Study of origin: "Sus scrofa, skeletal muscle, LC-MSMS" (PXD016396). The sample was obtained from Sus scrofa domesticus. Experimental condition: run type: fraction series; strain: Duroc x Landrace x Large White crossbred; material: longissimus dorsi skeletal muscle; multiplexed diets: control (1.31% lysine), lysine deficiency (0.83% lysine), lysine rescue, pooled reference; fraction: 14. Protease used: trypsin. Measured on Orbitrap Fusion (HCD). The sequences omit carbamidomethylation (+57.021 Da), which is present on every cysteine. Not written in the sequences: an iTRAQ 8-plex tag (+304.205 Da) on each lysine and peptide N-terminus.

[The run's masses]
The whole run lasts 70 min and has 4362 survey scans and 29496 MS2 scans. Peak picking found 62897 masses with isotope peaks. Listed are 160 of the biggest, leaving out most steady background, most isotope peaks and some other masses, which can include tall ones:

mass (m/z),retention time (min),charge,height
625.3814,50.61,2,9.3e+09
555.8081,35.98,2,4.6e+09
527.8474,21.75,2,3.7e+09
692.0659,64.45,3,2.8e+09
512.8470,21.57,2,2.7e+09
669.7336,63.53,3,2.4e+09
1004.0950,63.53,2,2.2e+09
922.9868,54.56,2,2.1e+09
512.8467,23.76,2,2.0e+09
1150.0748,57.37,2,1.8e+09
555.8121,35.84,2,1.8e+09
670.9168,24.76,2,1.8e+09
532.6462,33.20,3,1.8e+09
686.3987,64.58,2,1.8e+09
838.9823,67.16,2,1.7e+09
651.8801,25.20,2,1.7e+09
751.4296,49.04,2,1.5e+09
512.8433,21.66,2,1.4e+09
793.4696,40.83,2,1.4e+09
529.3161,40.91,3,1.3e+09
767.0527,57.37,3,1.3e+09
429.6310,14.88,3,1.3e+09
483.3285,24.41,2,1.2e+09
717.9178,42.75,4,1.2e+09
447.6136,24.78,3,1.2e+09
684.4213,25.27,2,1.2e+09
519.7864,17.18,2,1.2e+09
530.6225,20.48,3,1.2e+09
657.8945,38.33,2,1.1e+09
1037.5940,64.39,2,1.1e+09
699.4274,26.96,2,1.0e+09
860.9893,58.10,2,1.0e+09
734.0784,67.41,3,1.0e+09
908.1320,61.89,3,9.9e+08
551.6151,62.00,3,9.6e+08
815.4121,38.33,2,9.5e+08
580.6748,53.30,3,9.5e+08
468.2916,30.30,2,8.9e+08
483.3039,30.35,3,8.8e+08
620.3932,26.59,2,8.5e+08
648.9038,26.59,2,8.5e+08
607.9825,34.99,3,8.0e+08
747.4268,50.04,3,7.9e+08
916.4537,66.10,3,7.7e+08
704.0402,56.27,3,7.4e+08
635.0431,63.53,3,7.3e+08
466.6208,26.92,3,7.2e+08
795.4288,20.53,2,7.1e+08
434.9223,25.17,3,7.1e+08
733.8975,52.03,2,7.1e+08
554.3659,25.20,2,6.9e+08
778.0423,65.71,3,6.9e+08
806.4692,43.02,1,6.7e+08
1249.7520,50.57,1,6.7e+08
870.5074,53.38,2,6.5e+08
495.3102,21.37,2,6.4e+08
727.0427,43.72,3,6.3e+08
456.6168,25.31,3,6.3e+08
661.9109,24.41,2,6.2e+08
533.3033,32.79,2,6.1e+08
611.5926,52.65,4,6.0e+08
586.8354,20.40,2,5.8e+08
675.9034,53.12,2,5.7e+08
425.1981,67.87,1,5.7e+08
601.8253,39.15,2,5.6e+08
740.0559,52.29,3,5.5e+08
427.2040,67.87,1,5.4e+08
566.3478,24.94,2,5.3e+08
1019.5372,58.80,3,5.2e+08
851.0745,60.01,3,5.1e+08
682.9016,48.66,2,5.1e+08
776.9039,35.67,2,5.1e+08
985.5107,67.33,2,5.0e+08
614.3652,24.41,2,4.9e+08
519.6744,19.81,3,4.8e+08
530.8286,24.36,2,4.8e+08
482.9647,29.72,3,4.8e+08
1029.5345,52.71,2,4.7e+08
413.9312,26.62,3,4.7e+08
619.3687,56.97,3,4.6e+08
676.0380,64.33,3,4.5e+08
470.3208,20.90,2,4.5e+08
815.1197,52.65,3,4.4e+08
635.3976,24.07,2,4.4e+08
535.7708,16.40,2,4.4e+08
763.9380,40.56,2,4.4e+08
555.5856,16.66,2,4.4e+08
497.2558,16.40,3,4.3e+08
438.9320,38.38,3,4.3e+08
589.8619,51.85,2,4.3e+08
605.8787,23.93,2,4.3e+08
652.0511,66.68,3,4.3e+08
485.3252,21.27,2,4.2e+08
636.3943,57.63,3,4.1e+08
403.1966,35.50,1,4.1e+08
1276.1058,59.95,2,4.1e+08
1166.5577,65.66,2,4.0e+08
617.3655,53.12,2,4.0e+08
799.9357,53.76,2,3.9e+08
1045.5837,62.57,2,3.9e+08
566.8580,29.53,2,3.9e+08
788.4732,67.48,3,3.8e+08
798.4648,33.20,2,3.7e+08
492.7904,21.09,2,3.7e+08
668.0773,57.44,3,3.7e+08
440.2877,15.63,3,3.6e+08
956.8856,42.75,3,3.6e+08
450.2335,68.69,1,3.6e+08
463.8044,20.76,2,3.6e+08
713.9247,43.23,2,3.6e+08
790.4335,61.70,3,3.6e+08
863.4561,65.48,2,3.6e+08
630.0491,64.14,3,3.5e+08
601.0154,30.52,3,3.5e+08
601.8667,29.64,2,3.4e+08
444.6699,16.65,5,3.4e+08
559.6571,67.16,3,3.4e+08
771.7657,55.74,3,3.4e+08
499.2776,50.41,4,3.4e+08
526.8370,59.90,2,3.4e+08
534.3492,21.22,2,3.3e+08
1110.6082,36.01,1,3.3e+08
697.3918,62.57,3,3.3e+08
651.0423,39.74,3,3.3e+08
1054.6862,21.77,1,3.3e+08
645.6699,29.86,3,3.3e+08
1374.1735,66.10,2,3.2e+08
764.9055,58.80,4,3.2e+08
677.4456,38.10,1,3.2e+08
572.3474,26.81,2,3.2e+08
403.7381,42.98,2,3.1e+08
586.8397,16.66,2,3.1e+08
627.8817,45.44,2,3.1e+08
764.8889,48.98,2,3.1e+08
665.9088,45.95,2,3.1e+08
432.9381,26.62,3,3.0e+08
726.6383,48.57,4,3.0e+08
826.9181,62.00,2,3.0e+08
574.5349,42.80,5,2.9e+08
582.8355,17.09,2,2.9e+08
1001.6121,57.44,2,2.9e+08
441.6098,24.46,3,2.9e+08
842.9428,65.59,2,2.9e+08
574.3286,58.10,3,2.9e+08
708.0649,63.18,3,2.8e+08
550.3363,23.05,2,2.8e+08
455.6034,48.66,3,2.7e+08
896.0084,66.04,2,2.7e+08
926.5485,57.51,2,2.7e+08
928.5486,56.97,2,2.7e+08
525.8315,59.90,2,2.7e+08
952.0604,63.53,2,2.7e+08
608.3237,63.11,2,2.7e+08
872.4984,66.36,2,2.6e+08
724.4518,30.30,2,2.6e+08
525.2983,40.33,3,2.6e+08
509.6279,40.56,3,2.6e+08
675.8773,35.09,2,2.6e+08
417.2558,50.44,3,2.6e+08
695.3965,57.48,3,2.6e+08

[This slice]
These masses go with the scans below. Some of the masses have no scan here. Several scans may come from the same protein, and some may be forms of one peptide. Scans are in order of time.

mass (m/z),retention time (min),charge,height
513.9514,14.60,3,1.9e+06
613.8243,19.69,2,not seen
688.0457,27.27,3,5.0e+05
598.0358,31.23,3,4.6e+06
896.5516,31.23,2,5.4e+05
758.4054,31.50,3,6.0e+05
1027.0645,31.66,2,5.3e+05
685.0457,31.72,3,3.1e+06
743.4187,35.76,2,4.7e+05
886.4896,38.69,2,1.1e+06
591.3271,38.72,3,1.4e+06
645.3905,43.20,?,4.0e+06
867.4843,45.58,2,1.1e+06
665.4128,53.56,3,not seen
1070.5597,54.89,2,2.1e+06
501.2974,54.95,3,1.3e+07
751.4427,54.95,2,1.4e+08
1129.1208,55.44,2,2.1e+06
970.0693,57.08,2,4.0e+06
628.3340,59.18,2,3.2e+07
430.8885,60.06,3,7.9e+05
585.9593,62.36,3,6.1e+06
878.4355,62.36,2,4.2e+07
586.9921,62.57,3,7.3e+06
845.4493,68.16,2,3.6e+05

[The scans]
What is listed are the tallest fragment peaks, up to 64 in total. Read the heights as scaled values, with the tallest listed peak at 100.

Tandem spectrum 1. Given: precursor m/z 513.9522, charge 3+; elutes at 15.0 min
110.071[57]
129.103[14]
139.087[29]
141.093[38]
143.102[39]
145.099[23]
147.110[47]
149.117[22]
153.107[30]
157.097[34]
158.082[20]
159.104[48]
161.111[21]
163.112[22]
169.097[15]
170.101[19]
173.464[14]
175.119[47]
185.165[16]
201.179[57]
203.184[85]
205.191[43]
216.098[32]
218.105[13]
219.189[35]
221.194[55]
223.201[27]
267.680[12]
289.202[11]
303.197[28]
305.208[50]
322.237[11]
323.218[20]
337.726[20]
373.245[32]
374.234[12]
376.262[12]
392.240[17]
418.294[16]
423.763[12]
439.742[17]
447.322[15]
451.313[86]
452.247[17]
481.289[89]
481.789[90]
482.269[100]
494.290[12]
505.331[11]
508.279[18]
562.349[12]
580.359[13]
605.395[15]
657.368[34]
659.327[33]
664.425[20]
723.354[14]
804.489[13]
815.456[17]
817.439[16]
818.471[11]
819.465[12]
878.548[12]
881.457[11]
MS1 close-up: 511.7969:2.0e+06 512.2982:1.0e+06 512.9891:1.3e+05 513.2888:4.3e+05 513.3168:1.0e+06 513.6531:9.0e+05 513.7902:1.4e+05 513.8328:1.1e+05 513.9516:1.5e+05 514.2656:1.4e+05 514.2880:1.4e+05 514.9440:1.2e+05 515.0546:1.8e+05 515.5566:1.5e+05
First choice: no reliable match

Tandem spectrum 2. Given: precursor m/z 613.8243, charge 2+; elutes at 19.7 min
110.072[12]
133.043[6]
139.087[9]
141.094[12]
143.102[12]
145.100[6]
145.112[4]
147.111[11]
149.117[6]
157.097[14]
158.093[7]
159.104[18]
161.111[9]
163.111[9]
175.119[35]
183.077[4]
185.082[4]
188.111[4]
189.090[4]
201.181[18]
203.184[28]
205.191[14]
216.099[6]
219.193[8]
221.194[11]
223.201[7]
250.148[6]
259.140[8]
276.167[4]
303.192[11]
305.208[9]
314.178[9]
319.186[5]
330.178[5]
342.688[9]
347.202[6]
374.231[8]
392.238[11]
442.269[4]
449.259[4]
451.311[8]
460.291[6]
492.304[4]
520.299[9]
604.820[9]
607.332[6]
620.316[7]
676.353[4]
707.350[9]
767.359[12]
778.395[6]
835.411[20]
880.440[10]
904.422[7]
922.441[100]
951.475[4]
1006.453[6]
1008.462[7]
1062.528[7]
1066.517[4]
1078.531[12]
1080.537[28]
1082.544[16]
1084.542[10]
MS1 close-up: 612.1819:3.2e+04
First choice: SGASCLATR
Confidence in the match: 0.99
Protein: BBSome complex member BBS5 (KLHL41, A0A8D0JKT1)
Peaks accounted for: 175.119 y1+ +R, 276.167 y2+ +T, 347.202 y3+ +A, 460.291 y4+ +L, 620.316 y5+ +C, 707.350 y6+ +S, 778.395 y7+ +A, 835.411 y8+ +G, 392.238 b1+ +S, 449.259 b2+ +G, 520.299 b3+ +A, 607.332 b4+ +S, 767.359 b5+ +C, 880.440 b6+ +L, 951.475 b7+ +A, 158.093 y1-NH3+, 259.140 y2-NH3+, 330.178 y3-NH3+, 442.269 y4-H2O+, 492.304 a3+, 604.820 parent-H2O++, 216.099 internal GAS, 133.043 immonium C(cam)

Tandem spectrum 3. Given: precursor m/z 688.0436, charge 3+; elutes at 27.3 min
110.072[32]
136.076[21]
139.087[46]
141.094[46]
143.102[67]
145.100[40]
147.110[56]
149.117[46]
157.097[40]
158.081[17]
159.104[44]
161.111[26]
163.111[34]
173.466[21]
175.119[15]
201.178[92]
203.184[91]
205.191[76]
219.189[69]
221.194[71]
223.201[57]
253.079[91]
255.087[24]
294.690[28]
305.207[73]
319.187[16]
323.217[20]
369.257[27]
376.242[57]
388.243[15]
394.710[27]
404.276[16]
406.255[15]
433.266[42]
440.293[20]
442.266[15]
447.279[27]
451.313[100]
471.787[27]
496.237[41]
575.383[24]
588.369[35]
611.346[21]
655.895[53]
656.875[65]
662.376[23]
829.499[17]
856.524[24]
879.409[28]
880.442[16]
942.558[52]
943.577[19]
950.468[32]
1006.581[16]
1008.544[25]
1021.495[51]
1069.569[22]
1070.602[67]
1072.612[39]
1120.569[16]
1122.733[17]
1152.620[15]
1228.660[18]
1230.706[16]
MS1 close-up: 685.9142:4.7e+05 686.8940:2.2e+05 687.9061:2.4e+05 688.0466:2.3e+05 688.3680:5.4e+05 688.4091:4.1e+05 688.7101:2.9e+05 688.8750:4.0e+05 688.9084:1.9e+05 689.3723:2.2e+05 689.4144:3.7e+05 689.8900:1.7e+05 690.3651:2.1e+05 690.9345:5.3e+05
First choice: QTGACGAAVPASVHK
Confidence in the match: 0.99
Protein: Aminoacyl tRNA synthase complex-interacting multifunctional protein 2 (AIMP2, A0A8D0X0B6)
Peaks accounted for: 451.313 y1+ +K, 588.369 y2+ +H, 294.690 y2++, 942.558 y6+, 471.787 y6++, 433.266 b1+ +Q, 662.376 b4+ +TGA, 879.409 b6+ +CG, 950.468 b7+ +A, 1021.495 b8+ +A, 1120.569 b9+ +V, 110.072 immonium H

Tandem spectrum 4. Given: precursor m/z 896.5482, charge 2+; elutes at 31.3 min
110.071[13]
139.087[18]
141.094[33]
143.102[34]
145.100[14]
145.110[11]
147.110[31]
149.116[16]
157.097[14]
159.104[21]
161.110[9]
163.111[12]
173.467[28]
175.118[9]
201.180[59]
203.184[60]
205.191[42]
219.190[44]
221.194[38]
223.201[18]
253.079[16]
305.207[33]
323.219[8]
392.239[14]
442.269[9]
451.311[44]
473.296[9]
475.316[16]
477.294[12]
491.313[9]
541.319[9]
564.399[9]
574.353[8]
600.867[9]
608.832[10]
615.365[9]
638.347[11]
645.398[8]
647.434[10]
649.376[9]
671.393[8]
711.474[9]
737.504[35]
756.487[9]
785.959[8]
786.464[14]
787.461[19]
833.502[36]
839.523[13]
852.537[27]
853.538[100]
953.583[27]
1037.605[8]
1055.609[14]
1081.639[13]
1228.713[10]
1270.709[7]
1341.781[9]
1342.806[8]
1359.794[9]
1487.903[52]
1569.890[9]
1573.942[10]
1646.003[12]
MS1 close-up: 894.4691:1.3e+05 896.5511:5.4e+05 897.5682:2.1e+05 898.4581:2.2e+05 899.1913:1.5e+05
First choice: KTDQFLK
Confidence in the match: 0.95
Protein: Ubiquinone biosynthesis protein (COQ9, A0A8D0T5R2)
Peaks accounted for: 451.311 y1+ +K, 564.399 y2+ +L, 711.474 y3+ +F, 839.523 y4+ +Q, 1055.609 y6+ +TD, 737.504 b1+ +K, 953.583 b3+ +TD, 1081.639 b4+ +Q, 541.319 b4++, 1228.713 b5+ +F, 1341.781 b6+ +L, 671.393 b6++, 1037.605 y6-H2O+

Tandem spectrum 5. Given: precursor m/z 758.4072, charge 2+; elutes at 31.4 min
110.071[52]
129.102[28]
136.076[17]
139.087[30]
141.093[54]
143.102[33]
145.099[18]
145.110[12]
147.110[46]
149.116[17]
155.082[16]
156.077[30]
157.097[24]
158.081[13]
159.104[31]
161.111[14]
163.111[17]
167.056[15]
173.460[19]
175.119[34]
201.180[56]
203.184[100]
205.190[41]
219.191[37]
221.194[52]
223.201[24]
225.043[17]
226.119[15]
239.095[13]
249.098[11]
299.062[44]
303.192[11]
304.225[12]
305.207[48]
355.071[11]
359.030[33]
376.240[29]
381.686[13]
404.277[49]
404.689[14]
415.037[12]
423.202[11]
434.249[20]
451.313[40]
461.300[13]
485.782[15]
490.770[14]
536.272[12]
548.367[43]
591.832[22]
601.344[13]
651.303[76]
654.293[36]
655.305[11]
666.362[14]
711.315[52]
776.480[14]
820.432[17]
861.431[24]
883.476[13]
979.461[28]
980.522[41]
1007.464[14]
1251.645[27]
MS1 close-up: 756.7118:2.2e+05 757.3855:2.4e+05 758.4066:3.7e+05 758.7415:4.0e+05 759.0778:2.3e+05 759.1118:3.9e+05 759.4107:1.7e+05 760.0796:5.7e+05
First choice: no reliable match

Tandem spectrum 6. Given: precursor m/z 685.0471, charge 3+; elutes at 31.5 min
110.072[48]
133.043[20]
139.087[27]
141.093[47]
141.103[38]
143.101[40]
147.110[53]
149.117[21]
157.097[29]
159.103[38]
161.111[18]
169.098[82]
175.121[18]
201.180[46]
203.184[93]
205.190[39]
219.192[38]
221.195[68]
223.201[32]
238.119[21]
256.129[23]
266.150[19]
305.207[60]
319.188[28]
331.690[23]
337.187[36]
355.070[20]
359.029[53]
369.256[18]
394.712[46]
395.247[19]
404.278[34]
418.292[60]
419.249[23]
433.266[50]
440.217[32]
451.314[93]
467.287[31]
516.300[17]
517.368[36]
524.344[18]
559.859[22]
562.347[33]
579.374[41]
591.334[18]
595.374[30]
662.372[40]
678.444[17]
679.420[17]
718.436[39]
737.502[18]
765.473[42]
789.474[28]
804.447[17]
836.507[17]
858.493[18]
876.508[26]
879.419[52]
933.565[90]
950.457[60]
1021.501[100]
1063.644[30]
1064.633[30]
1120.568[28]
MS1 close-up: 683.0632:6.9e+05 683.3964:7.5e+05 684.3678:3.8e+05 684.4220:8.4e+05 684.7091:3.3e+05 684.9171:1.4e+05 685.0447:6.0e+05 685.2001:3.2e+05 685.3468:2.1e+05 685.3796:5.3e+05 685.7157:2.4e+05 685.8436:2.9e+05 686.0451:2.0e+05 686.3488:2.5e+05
First choice: QTGACGAAVPASVQK
Confidence in the match: 0.99
Protein: a variant or close relative of Aminoacyl tRNA synthase complex-interacting multifunctional protein 2 (AIMP2, A0A8D0X0B6)
Peaks accounted for: 451.314 y1+ +K, 579.374 y2+ +Q, 678.444 y3+ +V, 765.473 y4+ +S, 836.507 y5+ +A, 933.565 y6+ +P, 467.287 y6++, 433.266 b1+ +Q, 591.334 b3+ +TG, 662.372 b4+ +A, 879.419 b6+ +CG, 950.457 b7+ +A, 1021.501 b8+ +A, 1120.568 b9+ +V, 562.347 y2-NH3+, 516.300 b2-H2O+, 238.119 internal PAS-H2O, 256.129 internal PAS, 133.043 immonium C(cam)

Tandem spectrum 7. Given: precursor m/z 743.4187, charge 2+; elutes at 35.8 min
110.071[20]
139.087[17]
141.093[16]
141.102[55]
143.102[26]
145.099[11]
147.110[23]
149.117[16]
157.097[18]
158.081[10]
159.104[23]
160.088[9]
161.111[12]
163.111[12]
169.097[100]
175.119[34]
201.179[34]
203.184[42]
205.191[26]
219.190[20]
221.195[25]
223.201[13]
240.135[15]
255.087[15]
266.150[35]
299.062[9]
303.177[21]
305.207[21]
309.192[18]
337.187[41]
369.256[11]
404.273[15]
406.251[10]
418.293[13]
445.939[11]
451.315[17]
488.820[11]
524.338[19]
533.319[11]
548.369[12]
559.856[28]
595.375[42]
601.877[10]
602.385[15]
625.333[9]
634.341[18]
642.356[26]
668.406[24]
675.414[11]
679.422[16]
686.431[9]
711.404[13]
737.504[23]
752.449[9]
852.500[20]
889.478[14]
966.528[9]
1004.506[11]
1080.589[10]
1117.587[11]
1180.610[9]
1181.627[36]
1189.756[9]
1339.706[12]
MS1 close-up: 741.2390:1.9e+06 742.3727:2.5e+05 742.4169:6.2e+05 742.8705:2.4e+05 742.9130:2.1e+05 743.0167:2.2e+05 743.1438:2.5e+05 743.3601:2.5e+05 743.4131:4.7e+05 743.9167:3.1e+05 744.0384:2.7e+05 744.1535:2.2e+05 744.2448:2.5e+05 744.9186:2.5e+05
First choice: TNNPLPLEQR
Confidence in the match: 0.90
Protein: Exportin 7 (XPO7, A0A5G2R5X7)
Peaks accounted for: 175.119 y1+ +R, 303.177 y2+ +Q, 642.356 y5+ +PLE, 852.500 y7+ +PL, 966.528 y8+ +N, 1080.589 y9+ +N, 634.341 b3+ +TNN, 625.333 y5-NH3+

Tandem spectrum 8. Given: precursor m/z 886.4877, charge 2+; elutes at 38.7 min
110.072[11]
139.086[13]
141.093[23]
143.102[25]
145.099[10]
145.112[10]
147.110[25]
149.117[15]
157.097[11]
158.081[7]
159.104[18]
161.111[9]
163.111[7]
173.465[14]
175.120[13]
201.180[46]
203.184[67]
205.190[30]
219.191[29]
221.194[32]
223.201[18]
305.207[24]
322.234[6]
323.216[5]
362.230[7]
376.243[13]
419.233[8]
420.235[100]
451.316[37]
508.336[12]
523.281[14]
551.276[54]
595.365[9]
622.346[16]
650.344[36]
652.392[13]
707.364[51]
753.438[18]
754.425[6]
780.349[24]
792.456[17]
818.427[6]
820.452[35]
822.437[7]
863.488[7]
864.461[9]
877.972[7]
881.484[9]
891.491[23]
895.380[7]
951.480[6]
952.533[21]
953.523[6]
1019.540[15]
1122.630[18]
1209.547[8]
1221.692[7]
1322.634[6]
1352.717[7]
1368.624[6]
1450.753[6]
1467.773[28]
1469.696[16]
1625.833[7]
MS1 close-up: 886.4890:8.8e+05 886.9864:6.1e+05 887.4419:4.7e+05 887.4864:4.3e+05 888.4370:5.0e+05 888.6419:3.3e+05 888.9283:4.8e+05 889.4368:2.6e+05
First choice: DMVGIAQTGSGK
Confidence in the match: 0.99
Protein: RNA helicase (DDX17, A0A8D0V9F7)
Peaks accounted for: 451.316 y1+ +K, 508.336 y2+ +G, 595.365 y3+ +S, 652.392 y4+ +G, 753.438 y5+ +T, 881.484 y6+ +Q, 952.533 y7+ +A, 1122.630 y9+ +GI, 1221.692 y10+ +V, 1352.717 y11+ +M, 420.235 b1+ +D, 551.276 b2+ +M, 650.344 b3+ +V, 707.364 b4+ +G, 820.452 b5+ +I, 891.491 b6+ +A, 1019.540 b7+ +Q, 863.488 y6-H2O+, 864.461 y6-NH3+, 523.281 a2+, 622.346 a3+, 792.456 a5+, 877.972 parent-NH3++, 157.097 internal VG

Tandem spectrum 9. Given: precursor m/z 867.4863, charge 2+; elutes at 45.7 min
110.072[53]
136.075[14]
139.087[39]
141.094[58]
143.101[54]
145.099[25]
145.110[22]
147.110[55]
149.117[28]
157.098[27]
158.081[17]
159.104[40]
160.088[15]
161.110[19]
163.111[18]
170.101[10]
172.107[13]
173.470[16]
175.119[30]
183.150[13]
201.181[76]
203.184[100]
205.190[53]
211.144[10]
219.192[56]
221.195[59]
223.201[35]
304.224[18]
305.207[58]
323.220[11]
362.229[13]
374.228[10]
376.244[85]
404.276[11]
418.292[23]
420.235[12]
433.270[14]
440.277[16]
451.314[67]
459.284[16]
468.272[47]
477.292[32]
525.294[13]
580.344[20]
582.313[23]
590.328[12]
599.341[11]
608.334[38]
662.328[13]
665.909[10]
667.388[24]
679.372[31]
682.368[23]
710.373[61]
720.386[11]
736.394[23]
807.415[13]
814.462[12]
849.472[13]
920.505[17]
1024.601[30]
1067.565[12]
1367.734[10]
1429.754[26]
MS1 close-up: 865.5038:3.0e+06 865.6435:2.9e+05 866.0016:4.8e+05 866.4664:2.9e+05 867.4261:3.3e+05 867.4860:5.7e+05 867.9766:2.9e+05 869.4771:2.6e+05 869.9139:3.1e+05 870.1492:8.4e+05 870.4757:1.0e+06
First choice: YGGQPLFSEK
Confidence in the match: 0.99
Protein: Heterogeneous nuclear ribonucleoprotein U-like protein 2 (A0A4X1VK55)
Peaks accounted for: 451.314 y1+ +K, 667.388 y3+ +SE, 814.462 y4+ +F, 1024.601 y6+ +PL, 468.272 b1+ +Y, 525.294 b2+ +G, 582.313 b3+ +G, 710.373 b4+ +Q, 807.415 b5+ +P, 920.505 b6+ +L, 1067.565 b7+ +F, 440.277 a1+, 136.075 immonium Y, 305.207 cleaved tag

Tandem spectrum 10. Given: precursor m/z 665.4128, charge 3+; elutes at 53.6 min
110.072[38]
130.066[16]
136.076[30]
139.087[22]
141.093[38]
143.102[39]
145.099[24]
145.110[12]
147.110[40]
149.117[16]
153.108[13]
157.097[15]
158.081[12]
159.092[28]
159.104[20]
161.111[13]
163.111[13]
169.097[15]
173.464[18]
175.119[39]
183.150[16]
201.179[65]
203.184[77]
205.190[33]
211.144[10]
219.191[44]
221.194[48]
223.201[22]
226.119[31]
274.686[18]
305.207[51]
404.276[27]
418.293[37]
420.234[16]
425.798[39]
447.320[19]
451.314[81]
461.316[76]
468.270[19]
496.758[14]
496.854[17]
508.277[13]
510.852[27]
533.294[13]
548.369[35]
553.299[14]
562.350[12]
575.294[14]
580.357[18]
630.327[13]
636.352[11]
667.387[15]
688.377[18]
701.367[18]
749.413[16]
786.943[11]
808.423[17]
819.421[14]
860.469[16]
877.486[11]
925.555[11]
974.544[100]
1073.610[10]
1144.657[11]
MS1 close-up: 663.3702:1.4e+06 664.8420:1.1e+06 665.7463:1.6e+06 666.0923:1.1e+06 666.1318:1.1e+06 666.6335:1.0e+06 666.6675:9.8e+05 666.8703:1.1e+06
First choice: IKAVPQLQGYLR
Confidence in the match: 0.99
Protein: Large ribosomal subunit protein eL6 (RPL6, Q2YGT9)
Peaks accounted for: 175.119 y1+ +R, 636.352 y5+, 877.486 y7+ +QL, 974.544 y8+ +P, 1073.610 y9+ +V, 1144.657 y10+ +A, 418.293 b1+ +I, 425.798 b2++ +K, 461.316 b3++ +A, 510.852 b4++ +V, 860.469 y7-NH3+, 136.076 immonium Y

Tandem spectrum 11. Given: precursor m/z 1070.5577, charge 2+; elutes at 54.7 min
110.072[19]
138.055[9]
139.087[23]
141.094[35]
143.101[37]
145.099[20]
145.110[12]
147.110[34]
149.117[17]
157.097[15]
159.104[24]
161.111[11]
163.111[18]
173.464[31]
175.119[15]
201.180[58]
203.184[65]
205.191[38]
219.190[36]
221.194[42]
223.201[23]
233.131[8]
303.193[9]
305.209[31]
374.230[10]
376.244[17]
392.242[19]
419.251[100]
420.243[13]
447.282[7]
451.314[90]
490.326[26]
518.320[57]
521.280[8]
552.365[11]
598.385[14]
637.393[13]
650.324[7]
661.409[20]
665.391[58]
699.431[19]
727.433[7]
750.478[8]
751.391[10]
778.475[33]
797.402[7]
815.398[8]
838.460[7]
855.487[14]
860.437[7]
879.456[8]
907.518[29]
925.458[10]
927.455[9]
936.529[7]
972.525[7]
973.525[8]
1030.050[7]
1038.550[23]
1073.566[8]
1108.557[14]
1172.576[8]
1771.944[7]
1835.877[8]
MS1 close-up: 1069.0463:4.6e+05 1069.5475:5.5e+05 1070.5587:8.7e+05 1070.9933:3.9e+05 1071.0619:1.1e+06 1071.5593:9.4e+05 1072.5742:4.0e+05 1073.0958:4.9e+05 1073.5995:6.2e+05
First choice: NVFIECTGTDFTK
Confidence in the match: 0.99
Protein: Phenylalanine--tRNA ligase beta subunit (FARSB, A0A8D0RCC4)
Peaks accounted for: 451.314 y1+ +K, 552.365 y2+ +T, 699.431 y3+ +F, 972.525 y6+ +GTD, 1073.566 y7+ +T, 419.251 b1+ +N, 518.320 b2+ +V, 665.391 b3+ +F, 778.475 b4+ +I, 907.518 b5+ +E, 490.326 a2+, 637.393 a3+, 750.478 a4+, 305.209 cleaved tag, 973.525 y6+ isotope

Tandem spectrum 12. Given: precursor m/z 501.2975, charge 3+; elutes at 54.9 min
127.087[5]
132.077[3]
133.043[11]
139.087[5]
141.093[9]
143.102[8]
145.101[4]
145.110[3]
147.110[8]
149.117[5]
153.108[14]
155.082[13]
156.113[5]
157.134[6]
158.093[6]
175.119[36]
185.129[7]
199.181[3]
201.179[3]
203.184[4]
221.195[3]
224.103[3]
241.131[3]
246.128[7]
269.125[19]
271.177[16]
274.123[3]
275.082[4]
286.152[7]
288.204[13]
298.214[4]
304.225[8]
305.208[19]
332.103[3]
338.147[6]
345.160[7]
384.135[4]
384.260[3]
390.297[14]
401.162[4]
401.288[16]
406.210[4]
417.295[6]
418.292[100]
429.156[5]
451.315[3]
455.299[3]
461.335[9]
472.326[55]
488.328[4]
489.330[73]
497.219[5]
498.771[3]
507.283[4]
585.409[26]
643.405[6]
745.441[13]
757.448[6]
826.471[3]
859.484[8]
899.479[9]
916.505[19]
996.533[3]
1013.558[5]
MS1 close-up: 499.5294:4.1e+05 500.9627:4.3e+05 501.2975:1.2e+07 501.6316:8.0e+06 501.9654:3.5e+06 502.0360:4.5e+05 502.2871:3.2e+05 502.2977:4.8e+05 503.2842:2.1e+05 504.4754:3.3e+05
First choice: LAPGNCLAILR
Confidence in the match: 0.99
Protein: BBSome complex member BBS5 (KLHL41, A0A8D0JKT1)
Peaks accounted for: 175.119 y1+ +R, 288.204 y2+ +L, 401.288 y3+ +I, 472.326 y4+ +A, 585.409 y5+ +L, 745.441 y6+ +C, 859.484 y7+ +N, 916.505 y8+ +G, 1013.558 y9+ +P, 507.283 y9++, 489.330 b2+ +LA, 643.405 b4+ +PG, 757.448 b5+ +N, 158.093 y1-NH3+, 271.177 y2-NH3+, 384.260 y3-NH3+, 455.299 y4-NH3+, 996.533 y9-NH3+, 498.771 y9-NH3++, 899.479 b6-H2O+, 461.335 a2+, 127.087 internal PG-CO, 155.082 internal PG, 157.134 internal LA-CO, 185.129 internal LA, 246.128 internal CL-CO, 269.125 internal PGN, 274.123 internal CL, 275.082 internal NC, 298.214 internal LAI, 332.103 internal GNC, 345.160 internal CLA, 429.156 internal PGNC, 133.043 immonium C(cam)

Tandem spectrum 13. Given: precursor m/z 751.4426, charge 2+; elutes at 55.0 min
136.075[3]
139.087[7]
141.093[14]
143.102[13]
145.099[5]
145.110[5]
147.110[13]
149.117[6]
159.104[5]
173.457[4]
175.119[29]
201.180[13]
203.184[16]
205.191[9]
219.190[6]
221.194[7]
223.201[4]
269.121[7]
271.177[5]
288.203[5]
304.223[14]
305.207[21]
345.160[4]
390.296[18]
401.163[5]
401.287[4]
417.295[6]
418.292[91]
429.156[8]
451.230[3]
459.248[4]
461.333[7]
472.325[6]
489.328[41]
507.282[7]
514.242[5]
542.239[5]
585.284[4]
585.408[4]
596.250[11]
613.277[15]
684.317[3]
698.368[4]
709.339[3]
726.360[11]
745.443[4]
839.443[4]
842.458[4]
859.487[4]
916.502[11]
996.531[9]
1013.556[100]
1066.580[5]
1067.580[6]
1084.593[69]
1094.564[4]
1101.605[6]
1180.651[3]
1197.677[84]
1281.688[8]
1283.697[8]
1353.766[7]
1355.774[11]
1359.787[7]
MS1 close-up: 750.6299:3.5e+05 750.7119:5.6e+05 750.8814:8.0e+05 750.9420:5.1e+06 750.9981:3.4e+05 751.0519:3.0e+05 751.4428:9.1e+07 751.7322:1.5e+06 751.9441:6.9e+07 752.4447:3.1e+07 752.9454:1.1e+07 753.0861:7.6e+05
Same neutral mass as scan 12, at another charge and at about the same time. Recurring here: scan 12's y3+, y4+, y5+, y6+, y7+, y8+, y9+ and y9++.
First choice: LAPGNCLAILR
Confidence in the match: 0.99
Protein: BBSome complex member BBS5 (KLHL41, A0A8D0JKT1)
Peaks accounted for: 175.119 y1+ +R, 288.203 y2+ +L, 401.287 y3+ +I, 472.325 y4+ +A, 585.408 y5+ +L, 745.443 y6+ +C, 859.487 y7+ +N, 916.502 y8+ +G, 1013.556 y9+ +P, 507.282 y9++, 1084.593 y10+ +A, 1101.605 b8+, 271.177 y2-NH3+, 842.458 y7-NH3+, 996.531 y9-NH3+, 345.160 internal CLA, 429.156 internal PGNC, 542.239 internal PGNCL, 613.277 internal PGNCLA

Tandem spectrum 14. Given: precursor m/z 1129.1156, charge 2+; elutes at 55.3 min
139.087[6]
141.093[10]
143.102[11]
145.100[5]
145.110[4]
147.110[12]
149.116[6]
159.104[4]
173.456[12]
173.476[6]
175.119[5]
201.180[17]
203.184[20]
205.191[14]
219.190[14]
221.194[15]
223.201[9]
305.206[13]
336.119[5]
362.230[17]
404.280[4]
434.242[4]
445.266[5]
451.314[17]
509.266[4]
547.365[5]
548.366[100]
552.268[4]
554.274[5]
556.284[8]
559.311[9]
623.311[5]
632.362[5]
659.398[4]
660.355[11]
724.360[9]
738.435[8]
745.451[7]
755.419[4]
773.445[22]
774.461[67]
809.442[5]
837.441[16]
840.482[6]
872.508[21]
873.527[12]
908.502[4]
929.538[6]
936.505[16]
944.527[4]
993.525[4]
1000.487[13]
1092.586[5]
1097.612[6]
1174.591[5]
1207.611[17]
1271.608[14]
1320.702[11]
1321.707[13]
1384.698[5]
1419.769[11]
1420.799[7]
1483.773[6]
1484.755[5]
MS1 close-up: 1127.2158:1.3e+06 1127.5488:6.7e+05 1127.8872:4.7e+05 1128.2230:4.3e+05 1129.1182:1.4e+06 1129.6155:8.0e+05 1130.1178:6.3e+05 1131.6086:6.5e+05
First choice: GM(ox)NTLVGYDLVPEPK
Confidence in the match: 0.99
Protein: Cytochrome c oxidase subunit 5A, mitochondrial (COX5A, A0A4X1TPC0)
Peaks accounted for: 451.314 y1+ +K, 548.366 y2+ +P, 774.461 y4+ +PE, 873.527 y5+ +V, 1321.707 y9+, 1420.799 y10+ +V, 362.230 b1+ +G, 509.266 b2+ +M(ox), 623.311 b3+ +N, 724.360 b4+ +T, 837.441 b5+ +L, 936.505 b6+ +V, 993.525 b7+ +G, 1271.608 b9+ +YD, 1384.698 b10+ +L, 1483.773 b11+ +V, 659.398 y3-H2O+, 809.442 y12-NH3++, 445.266 b2-CH4SO+, 559.311 b3-CH4SO+, 660.355 b4-CH4SO+, 773.445 b5-CH4SO+, 872.508 b6-CH4SO+, 1092.586 b8-CH4SO+, 1207.611 b9-CH4SO+, 1320.702 b10-CH4SO+, 1419.769 b11-CH4SO+

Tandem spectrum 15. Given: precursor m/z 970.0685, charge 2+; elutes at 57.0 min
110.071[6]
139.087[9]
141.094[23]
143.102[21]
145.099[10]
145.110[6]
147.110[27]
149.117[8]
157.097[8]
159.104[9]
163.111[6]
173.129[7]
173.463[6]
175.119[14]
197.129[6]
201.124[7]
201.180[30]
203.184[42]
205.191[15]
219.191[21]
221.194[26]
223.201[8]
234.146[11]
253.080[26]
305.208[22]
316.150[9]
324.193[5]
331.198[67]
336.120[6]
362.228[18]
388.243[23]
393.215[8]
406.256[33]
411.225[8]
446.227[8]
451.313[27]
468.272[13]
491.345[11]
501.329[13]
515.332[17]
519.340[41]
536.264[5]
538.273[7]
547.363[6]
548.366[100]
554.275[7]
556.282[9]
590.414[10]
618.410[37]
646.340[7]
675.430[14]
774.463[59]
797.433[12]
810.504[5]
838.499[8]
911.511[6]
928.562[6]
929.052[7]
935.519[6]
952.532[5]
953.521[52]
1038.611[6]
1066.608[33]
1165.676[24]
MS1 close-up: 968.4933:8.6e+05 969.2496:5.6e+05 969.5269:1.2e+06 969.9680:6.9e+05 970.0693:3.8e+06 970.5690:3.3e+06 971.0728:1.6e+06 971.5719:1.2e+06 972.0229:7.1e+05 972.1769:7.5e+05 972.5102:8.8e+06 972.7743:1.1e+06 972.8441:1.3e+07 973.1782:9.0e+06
Compared with scan 14, this peptide measures about 318.09 Da lighter. The peaks in common include that scan's y1+, y2+ and y4+. Moved by the same mass: that scan's b4+ to 406.256 (b1+ here), b5+ to 519.340 (b2+ here), b6+ to 618.410 (b3+ here), b7+ to 675.430 (b4+ here), b9+ to 953.521 (b6+ here).
First choice: TLVGYDLVPEPK
Confidence in the match: 0.99
Protein: Cytochrome c oxidase subunit 5A, mitochondrial (COX5A, A0A4X1TPC0)
Peaks accounted for: 451.313 y1+ +K, 548.366 y2+ +P, 774.463 y4+ +PE, 406.256 b1+ +T, 519.340 b2+ +L, 618.410 b3+ +V, 675.430 b4+ +G, 838.499 b5+ +Y, 953.521 b6+ +D, 1066.608 b7+ +L, 1165.676 b8+ +V, 501.329 b2-H2O+, 935.519 b6-H2O+, 491.345 a2+, 590.414 a3+, 1038.611 a7+, 157.097 internal VG, 197.129 internal VP, 336.120 internal GYD

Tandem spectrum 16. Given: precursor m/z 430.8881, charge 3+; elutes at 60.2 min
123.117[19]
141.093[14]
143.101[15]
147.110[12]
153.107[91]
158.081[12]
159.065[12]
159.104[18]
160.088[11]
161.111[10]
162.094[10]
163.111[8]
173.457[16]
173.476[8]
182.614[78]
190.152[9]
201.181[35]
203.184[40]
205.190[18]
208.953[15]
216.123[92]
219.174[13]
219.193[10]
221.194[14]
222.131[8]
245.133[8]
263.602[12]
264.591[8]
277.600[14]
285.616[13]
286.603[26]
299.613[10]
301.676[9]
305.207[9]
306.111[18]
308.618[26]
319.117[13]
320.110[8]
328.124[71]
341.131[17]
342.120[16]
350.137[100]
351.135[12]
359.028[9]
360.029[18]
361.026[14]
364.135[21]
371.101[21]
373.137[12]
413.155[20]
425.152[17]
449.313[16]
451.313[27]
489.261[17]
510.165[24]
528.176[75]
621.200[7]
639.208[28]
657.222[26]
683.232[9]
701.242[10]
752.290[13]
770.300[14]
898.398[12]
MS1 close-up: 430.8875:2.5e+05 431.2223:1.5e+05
First choice: none found

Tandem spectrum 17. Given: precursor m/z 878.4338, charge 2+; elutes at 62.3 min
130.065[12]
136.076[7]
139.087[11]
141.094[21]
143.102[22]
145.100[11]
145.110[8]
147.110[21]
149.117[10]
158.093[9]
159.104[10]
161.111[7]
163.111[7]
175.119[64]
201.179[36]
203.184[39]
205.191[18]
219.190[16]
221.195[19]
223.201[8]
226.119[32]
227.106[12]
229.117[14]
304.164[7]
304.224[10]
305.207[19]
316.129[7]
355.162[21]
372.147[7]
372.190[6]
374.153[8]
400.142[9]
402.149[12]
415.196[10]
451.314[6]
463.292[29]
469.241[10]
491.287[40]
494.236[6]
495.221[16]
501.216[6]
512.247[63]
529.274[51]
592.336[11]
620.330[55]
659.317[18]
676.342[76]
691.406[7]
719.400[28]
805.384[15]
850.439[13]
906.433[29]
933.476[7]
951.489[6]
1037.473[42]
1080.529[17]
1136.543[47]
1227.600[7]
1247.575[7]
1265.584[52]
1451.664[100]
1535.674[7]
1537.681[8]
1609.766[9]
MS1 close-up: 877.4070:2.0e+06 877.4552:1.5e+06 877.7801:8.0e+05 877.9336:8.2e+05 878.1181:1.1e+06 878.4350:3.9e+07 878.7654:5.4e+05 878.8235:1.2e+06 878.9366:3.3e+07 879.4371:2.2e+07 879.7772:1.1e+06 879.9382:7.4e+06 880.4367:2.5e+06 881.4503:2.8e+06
First choice: WEVMTEFPQER
Confidence in the match: 0.99
Protein: BBSome complex member BBS5 (KLHL41, A0A8D0JKT1)
Peaks accounted for: 175.119 y1+ +R, 304.164 y2+ +E, 529.274 y4+ +PQ, 676.342 y5+ +F, 805.384 y6+ +E, 906.433 y7+ +T, 1037.473 y8+ +M, 1136.543 y9+ +V, 1265.584 y10+ +E, 491.287 b1+ +W, 620.330 b2+ +E, 719.400 b3+ +V, 850.439 b4+ +M, 951.489 b5+ +T, 1080.529 b6+ +E, 1227.600 b7+ +F, 158.093 y1-NH3+, 415.196 y3-NH3+, 512.247 y4-NH3+, 659.317 y5-NH3+, 1247.575 y10-H2O+, 933.476 b5-H2O+, 463.292 a1+, 592.336 a2+, 691.406 a3+, 226.119 internal PQ, 229.117 internal EV, 355.162 internal PQE

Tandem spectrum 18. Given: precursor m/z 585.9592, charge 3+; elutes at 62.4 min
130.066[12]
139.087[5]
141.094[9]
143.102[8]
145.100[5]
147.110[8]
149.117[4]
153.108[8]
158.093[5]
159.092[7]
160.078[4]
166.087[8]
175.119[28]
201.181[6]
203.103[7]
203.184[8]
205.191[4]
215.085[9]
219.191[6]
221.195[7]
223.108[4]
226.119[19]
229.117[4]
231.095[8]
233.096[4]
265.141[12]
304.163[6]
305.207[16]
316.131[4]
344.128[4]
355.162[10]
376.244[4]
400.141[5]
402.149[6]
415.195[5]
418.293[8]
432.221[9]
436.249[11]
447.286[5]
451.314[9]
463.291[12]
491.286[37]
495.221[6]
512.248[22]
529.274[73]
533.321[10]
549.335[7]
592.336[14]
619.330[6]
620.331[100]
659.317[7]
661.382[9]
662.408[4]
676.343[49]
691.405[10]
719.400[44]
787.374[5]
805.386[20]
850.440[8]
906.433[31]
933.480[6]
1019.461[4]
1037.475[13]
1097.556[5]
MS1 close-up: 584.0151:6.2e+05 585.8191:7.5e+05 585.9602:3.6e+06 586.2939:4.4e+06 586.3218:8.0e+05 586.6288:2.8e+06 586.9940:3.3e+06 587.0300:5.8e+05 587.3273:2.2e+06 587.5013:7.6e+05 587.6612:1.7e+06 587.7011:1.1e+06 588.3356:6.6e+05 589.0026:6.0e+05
Same neutral mass as scan 17, at another charge and at about the same time. Recurring here: that scan's b4+, y1+, y2+, y4+, y5+, y6+, y7+ and y8+.
First choice: WEVMTEFPQER
Confidence in the match: 0.99
Protein: BBSome complex member BBS5 (KLHL41, A0A8D0JKT1)
Peaks accounted for: 175.119 y1+ +R, 304.163 y2+ +E, 432.221 y3+ +Q, 529.274 y4+ +P, 265.141 y4++, 676.343 y5+ +F, 805.386 y6+ +E, 906.433 y7+ +T, 1037.475 y8+ +M, 620.331 b2+ +WE, 719.400 b3+ +V, 850.440 b4+ +M, 158.093 y1-NH3+, 415.195 y3-NH3+, 512.248 y4-NH3+, 659.317 y5-NH3+, 787.374 y6-H2O+, 1019.461 y8-H2O+, 933.480 b5-H2O+, 592.336 a2+, 691.405 a3+, 215.085 internal MT-H2O, 226.119 internal PQ, 229.117 internal EV, 233.096 internal MT, 355.162 internal PQE, 159.092 immonium W

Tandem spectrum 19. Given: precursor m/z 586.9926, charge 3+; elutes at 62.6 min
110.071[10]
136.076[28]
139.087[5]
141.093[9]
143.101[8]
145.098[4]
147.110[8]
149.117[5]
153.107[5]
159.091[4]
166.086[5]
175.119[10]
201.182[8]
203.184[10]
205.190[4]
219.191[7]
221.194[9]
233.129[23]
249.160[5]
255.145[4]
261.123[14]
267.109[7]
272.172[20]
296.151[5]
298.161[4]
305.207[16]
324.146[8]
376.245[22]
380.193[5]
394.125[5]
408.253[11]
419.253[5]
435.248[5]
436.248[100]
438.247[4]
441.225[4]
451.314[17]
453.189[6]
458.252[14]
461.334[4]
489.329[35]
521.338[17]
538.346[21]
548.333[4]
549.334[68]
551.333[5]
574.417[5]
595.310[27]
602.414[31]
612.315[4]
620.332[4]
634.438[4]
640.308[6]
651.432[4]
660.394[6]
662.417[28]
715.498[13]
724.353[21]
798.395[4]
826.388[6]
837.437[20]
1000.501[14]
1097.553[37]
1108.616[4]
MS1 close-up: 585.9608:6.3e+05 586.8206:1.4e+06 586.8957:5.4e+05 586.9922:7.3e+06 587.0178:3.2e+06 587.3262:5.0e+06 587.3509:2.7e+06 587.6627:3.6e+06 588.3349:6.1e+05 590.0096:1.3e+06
First choice: MLIPYIEHWPR
Confidence in the match: 0.99
Protein: Ubiquinone biosynthesis protein (COQ9, A0A8D0T5R2)
Peaks accounted for: 175.119 y1+ +R, 272.172 y2+ +P, 458.252 y3+ +W, 595.310 y4+ +H, 298.161 y4++, 724.353 y5+ +E, 837.437 y6+ +I, 1000.501 y7+ +Y, 1097.553 y8+ +P, 549.334 b2+ +ML, 662.417 b3+ +I, 255.145 y2-NH3+, 441.225 y3-NH3+, 521.338 a2+, 233.129 internal PY-CO, 261.123 internal PY, 267.109 internal EH, 296.151 internal HW-CO, 324.146 internal HW, 380.193 internal IEH, 453.189 internal EHW, 640.308 internal PYIEH, 826.388 internal PYIEHW, 110.071 immonium H, 136.076 immonium Y, 159.091 immonium W

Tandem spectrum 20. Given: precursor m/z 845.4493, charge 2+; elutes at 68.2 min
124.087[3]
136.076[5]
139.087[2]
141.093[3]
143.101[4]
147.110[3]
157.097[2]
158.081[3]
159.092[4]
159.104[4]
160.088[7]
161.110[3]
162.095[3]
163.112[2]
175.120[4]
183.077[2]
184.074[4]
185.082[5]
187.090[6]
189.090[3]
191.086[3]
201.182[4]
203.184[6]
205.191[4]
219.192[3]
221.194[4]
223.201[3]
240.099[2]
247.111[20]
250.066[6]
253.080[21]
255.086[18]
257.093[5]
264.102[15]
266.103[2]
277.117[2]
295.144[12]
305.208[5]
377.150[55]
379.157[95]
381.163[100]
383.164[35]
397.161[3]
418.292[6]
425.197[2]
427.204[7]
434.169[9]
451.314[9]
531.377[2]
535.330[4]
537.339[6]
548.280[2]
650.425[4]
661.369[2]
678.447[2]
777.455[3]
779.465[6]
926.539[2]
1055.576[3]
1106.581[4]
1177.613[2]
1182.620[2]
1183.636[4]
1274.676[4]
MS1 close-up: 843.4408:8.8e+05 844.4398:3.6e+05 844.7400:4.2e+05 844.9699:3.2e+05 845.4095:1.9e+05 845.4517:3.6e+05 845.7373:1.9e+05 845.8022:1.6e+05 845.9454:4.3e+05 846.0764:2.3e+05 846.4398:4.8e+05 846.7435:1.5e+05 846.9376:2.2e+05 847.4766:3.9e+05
First choice: unknown

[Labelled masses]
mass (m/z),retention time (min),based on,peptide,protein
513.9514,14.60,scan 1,unknown,-
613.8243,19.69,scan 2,SGASCLATR,KLHL41
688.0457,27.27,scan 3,QTGACGAAVPASVHK,AIMP2
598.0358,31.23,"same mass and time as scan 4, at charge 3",KTDQFLK,COQ9
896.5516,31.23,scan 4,KTDQFLK,COQ9
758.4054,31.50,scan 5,unknown,-
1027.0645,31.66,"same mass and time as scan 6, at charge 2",QTGACGAAVPASVQK,a variant or close relative of AIMP2
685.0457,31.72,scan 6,QTGACGAAVPASVQK,a variant or close relative of AIMP2
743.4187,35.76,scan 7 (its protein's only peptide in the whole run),TNNPLPLEQR,XPO7 (rests on one peptide)
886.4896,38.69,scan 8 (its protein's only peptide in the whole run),DMVGIAQTGSGK,DDX17 (rests on one peptide)
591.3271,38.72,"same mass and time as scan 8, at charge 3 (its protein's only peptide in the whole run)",DMVGIAQTGSGK,DDX17 (rests on one peptide)
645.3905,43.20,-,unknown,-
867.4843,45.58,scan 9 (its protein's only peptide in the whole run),YGGQPLFSEK,Heterogeneous nuclear ribonucleoprotein U-like protein 2 (A0A4X1VK55) (rests on one peptide)
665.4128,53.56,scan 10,IKAVPQLQGYLR,RPL6
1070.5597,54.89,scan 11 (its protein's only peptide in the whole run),NVFIECTGTDFTK,FARSB (rests on one peptide)
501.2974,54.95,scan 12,LAPGNCLAILR,KLHL41
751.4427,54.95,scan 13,LAPGNCLAILR,KLHL41
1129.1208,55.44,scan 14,GM(ox)NTLVGYDLVPEPK,COX5A
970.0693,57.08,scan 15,TLVGYDLVPEPK,COX5A
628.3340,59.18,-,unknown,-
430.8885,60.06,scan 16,unknown,-
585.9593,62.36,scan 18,WEVMTEFPQER,KLHL41
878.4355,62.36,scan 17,WEVMTEFPQER,KLHL41
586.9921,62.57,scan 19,MLIPYIEHWPR,COQ9
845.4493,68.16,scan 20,unknown,-

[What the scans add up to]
- Scans 2, 12, 13, 17 and 18: 3 peptides of BBSome complex member BBS5 (KLHL41, A0A8D0JKT1). These scans cover residues 472-482, 864-874 and 931-939 of its 948 residues.
- Scans 3 and 6: 2 peptides of Aminoacyl tRNA synthase complex-interacting multifunctional protein 2 (AIMP2, A0A8D0X0B6) or of its close relatives.
- Scans 4 and 19: 2 peptides of Ubiquinone biosynthesis protein (COQ9, A0A8D0T5R2). These scans cover residues 176-182 and 191-201 of its 422 residues.
- Scans 14 and 15: 2 peptides of Cytochrome c oxidase subunit 5A, mitochondrial (COX5A, A0A4X1TPC0). These scans cover residues 75-89 of its 152 residues.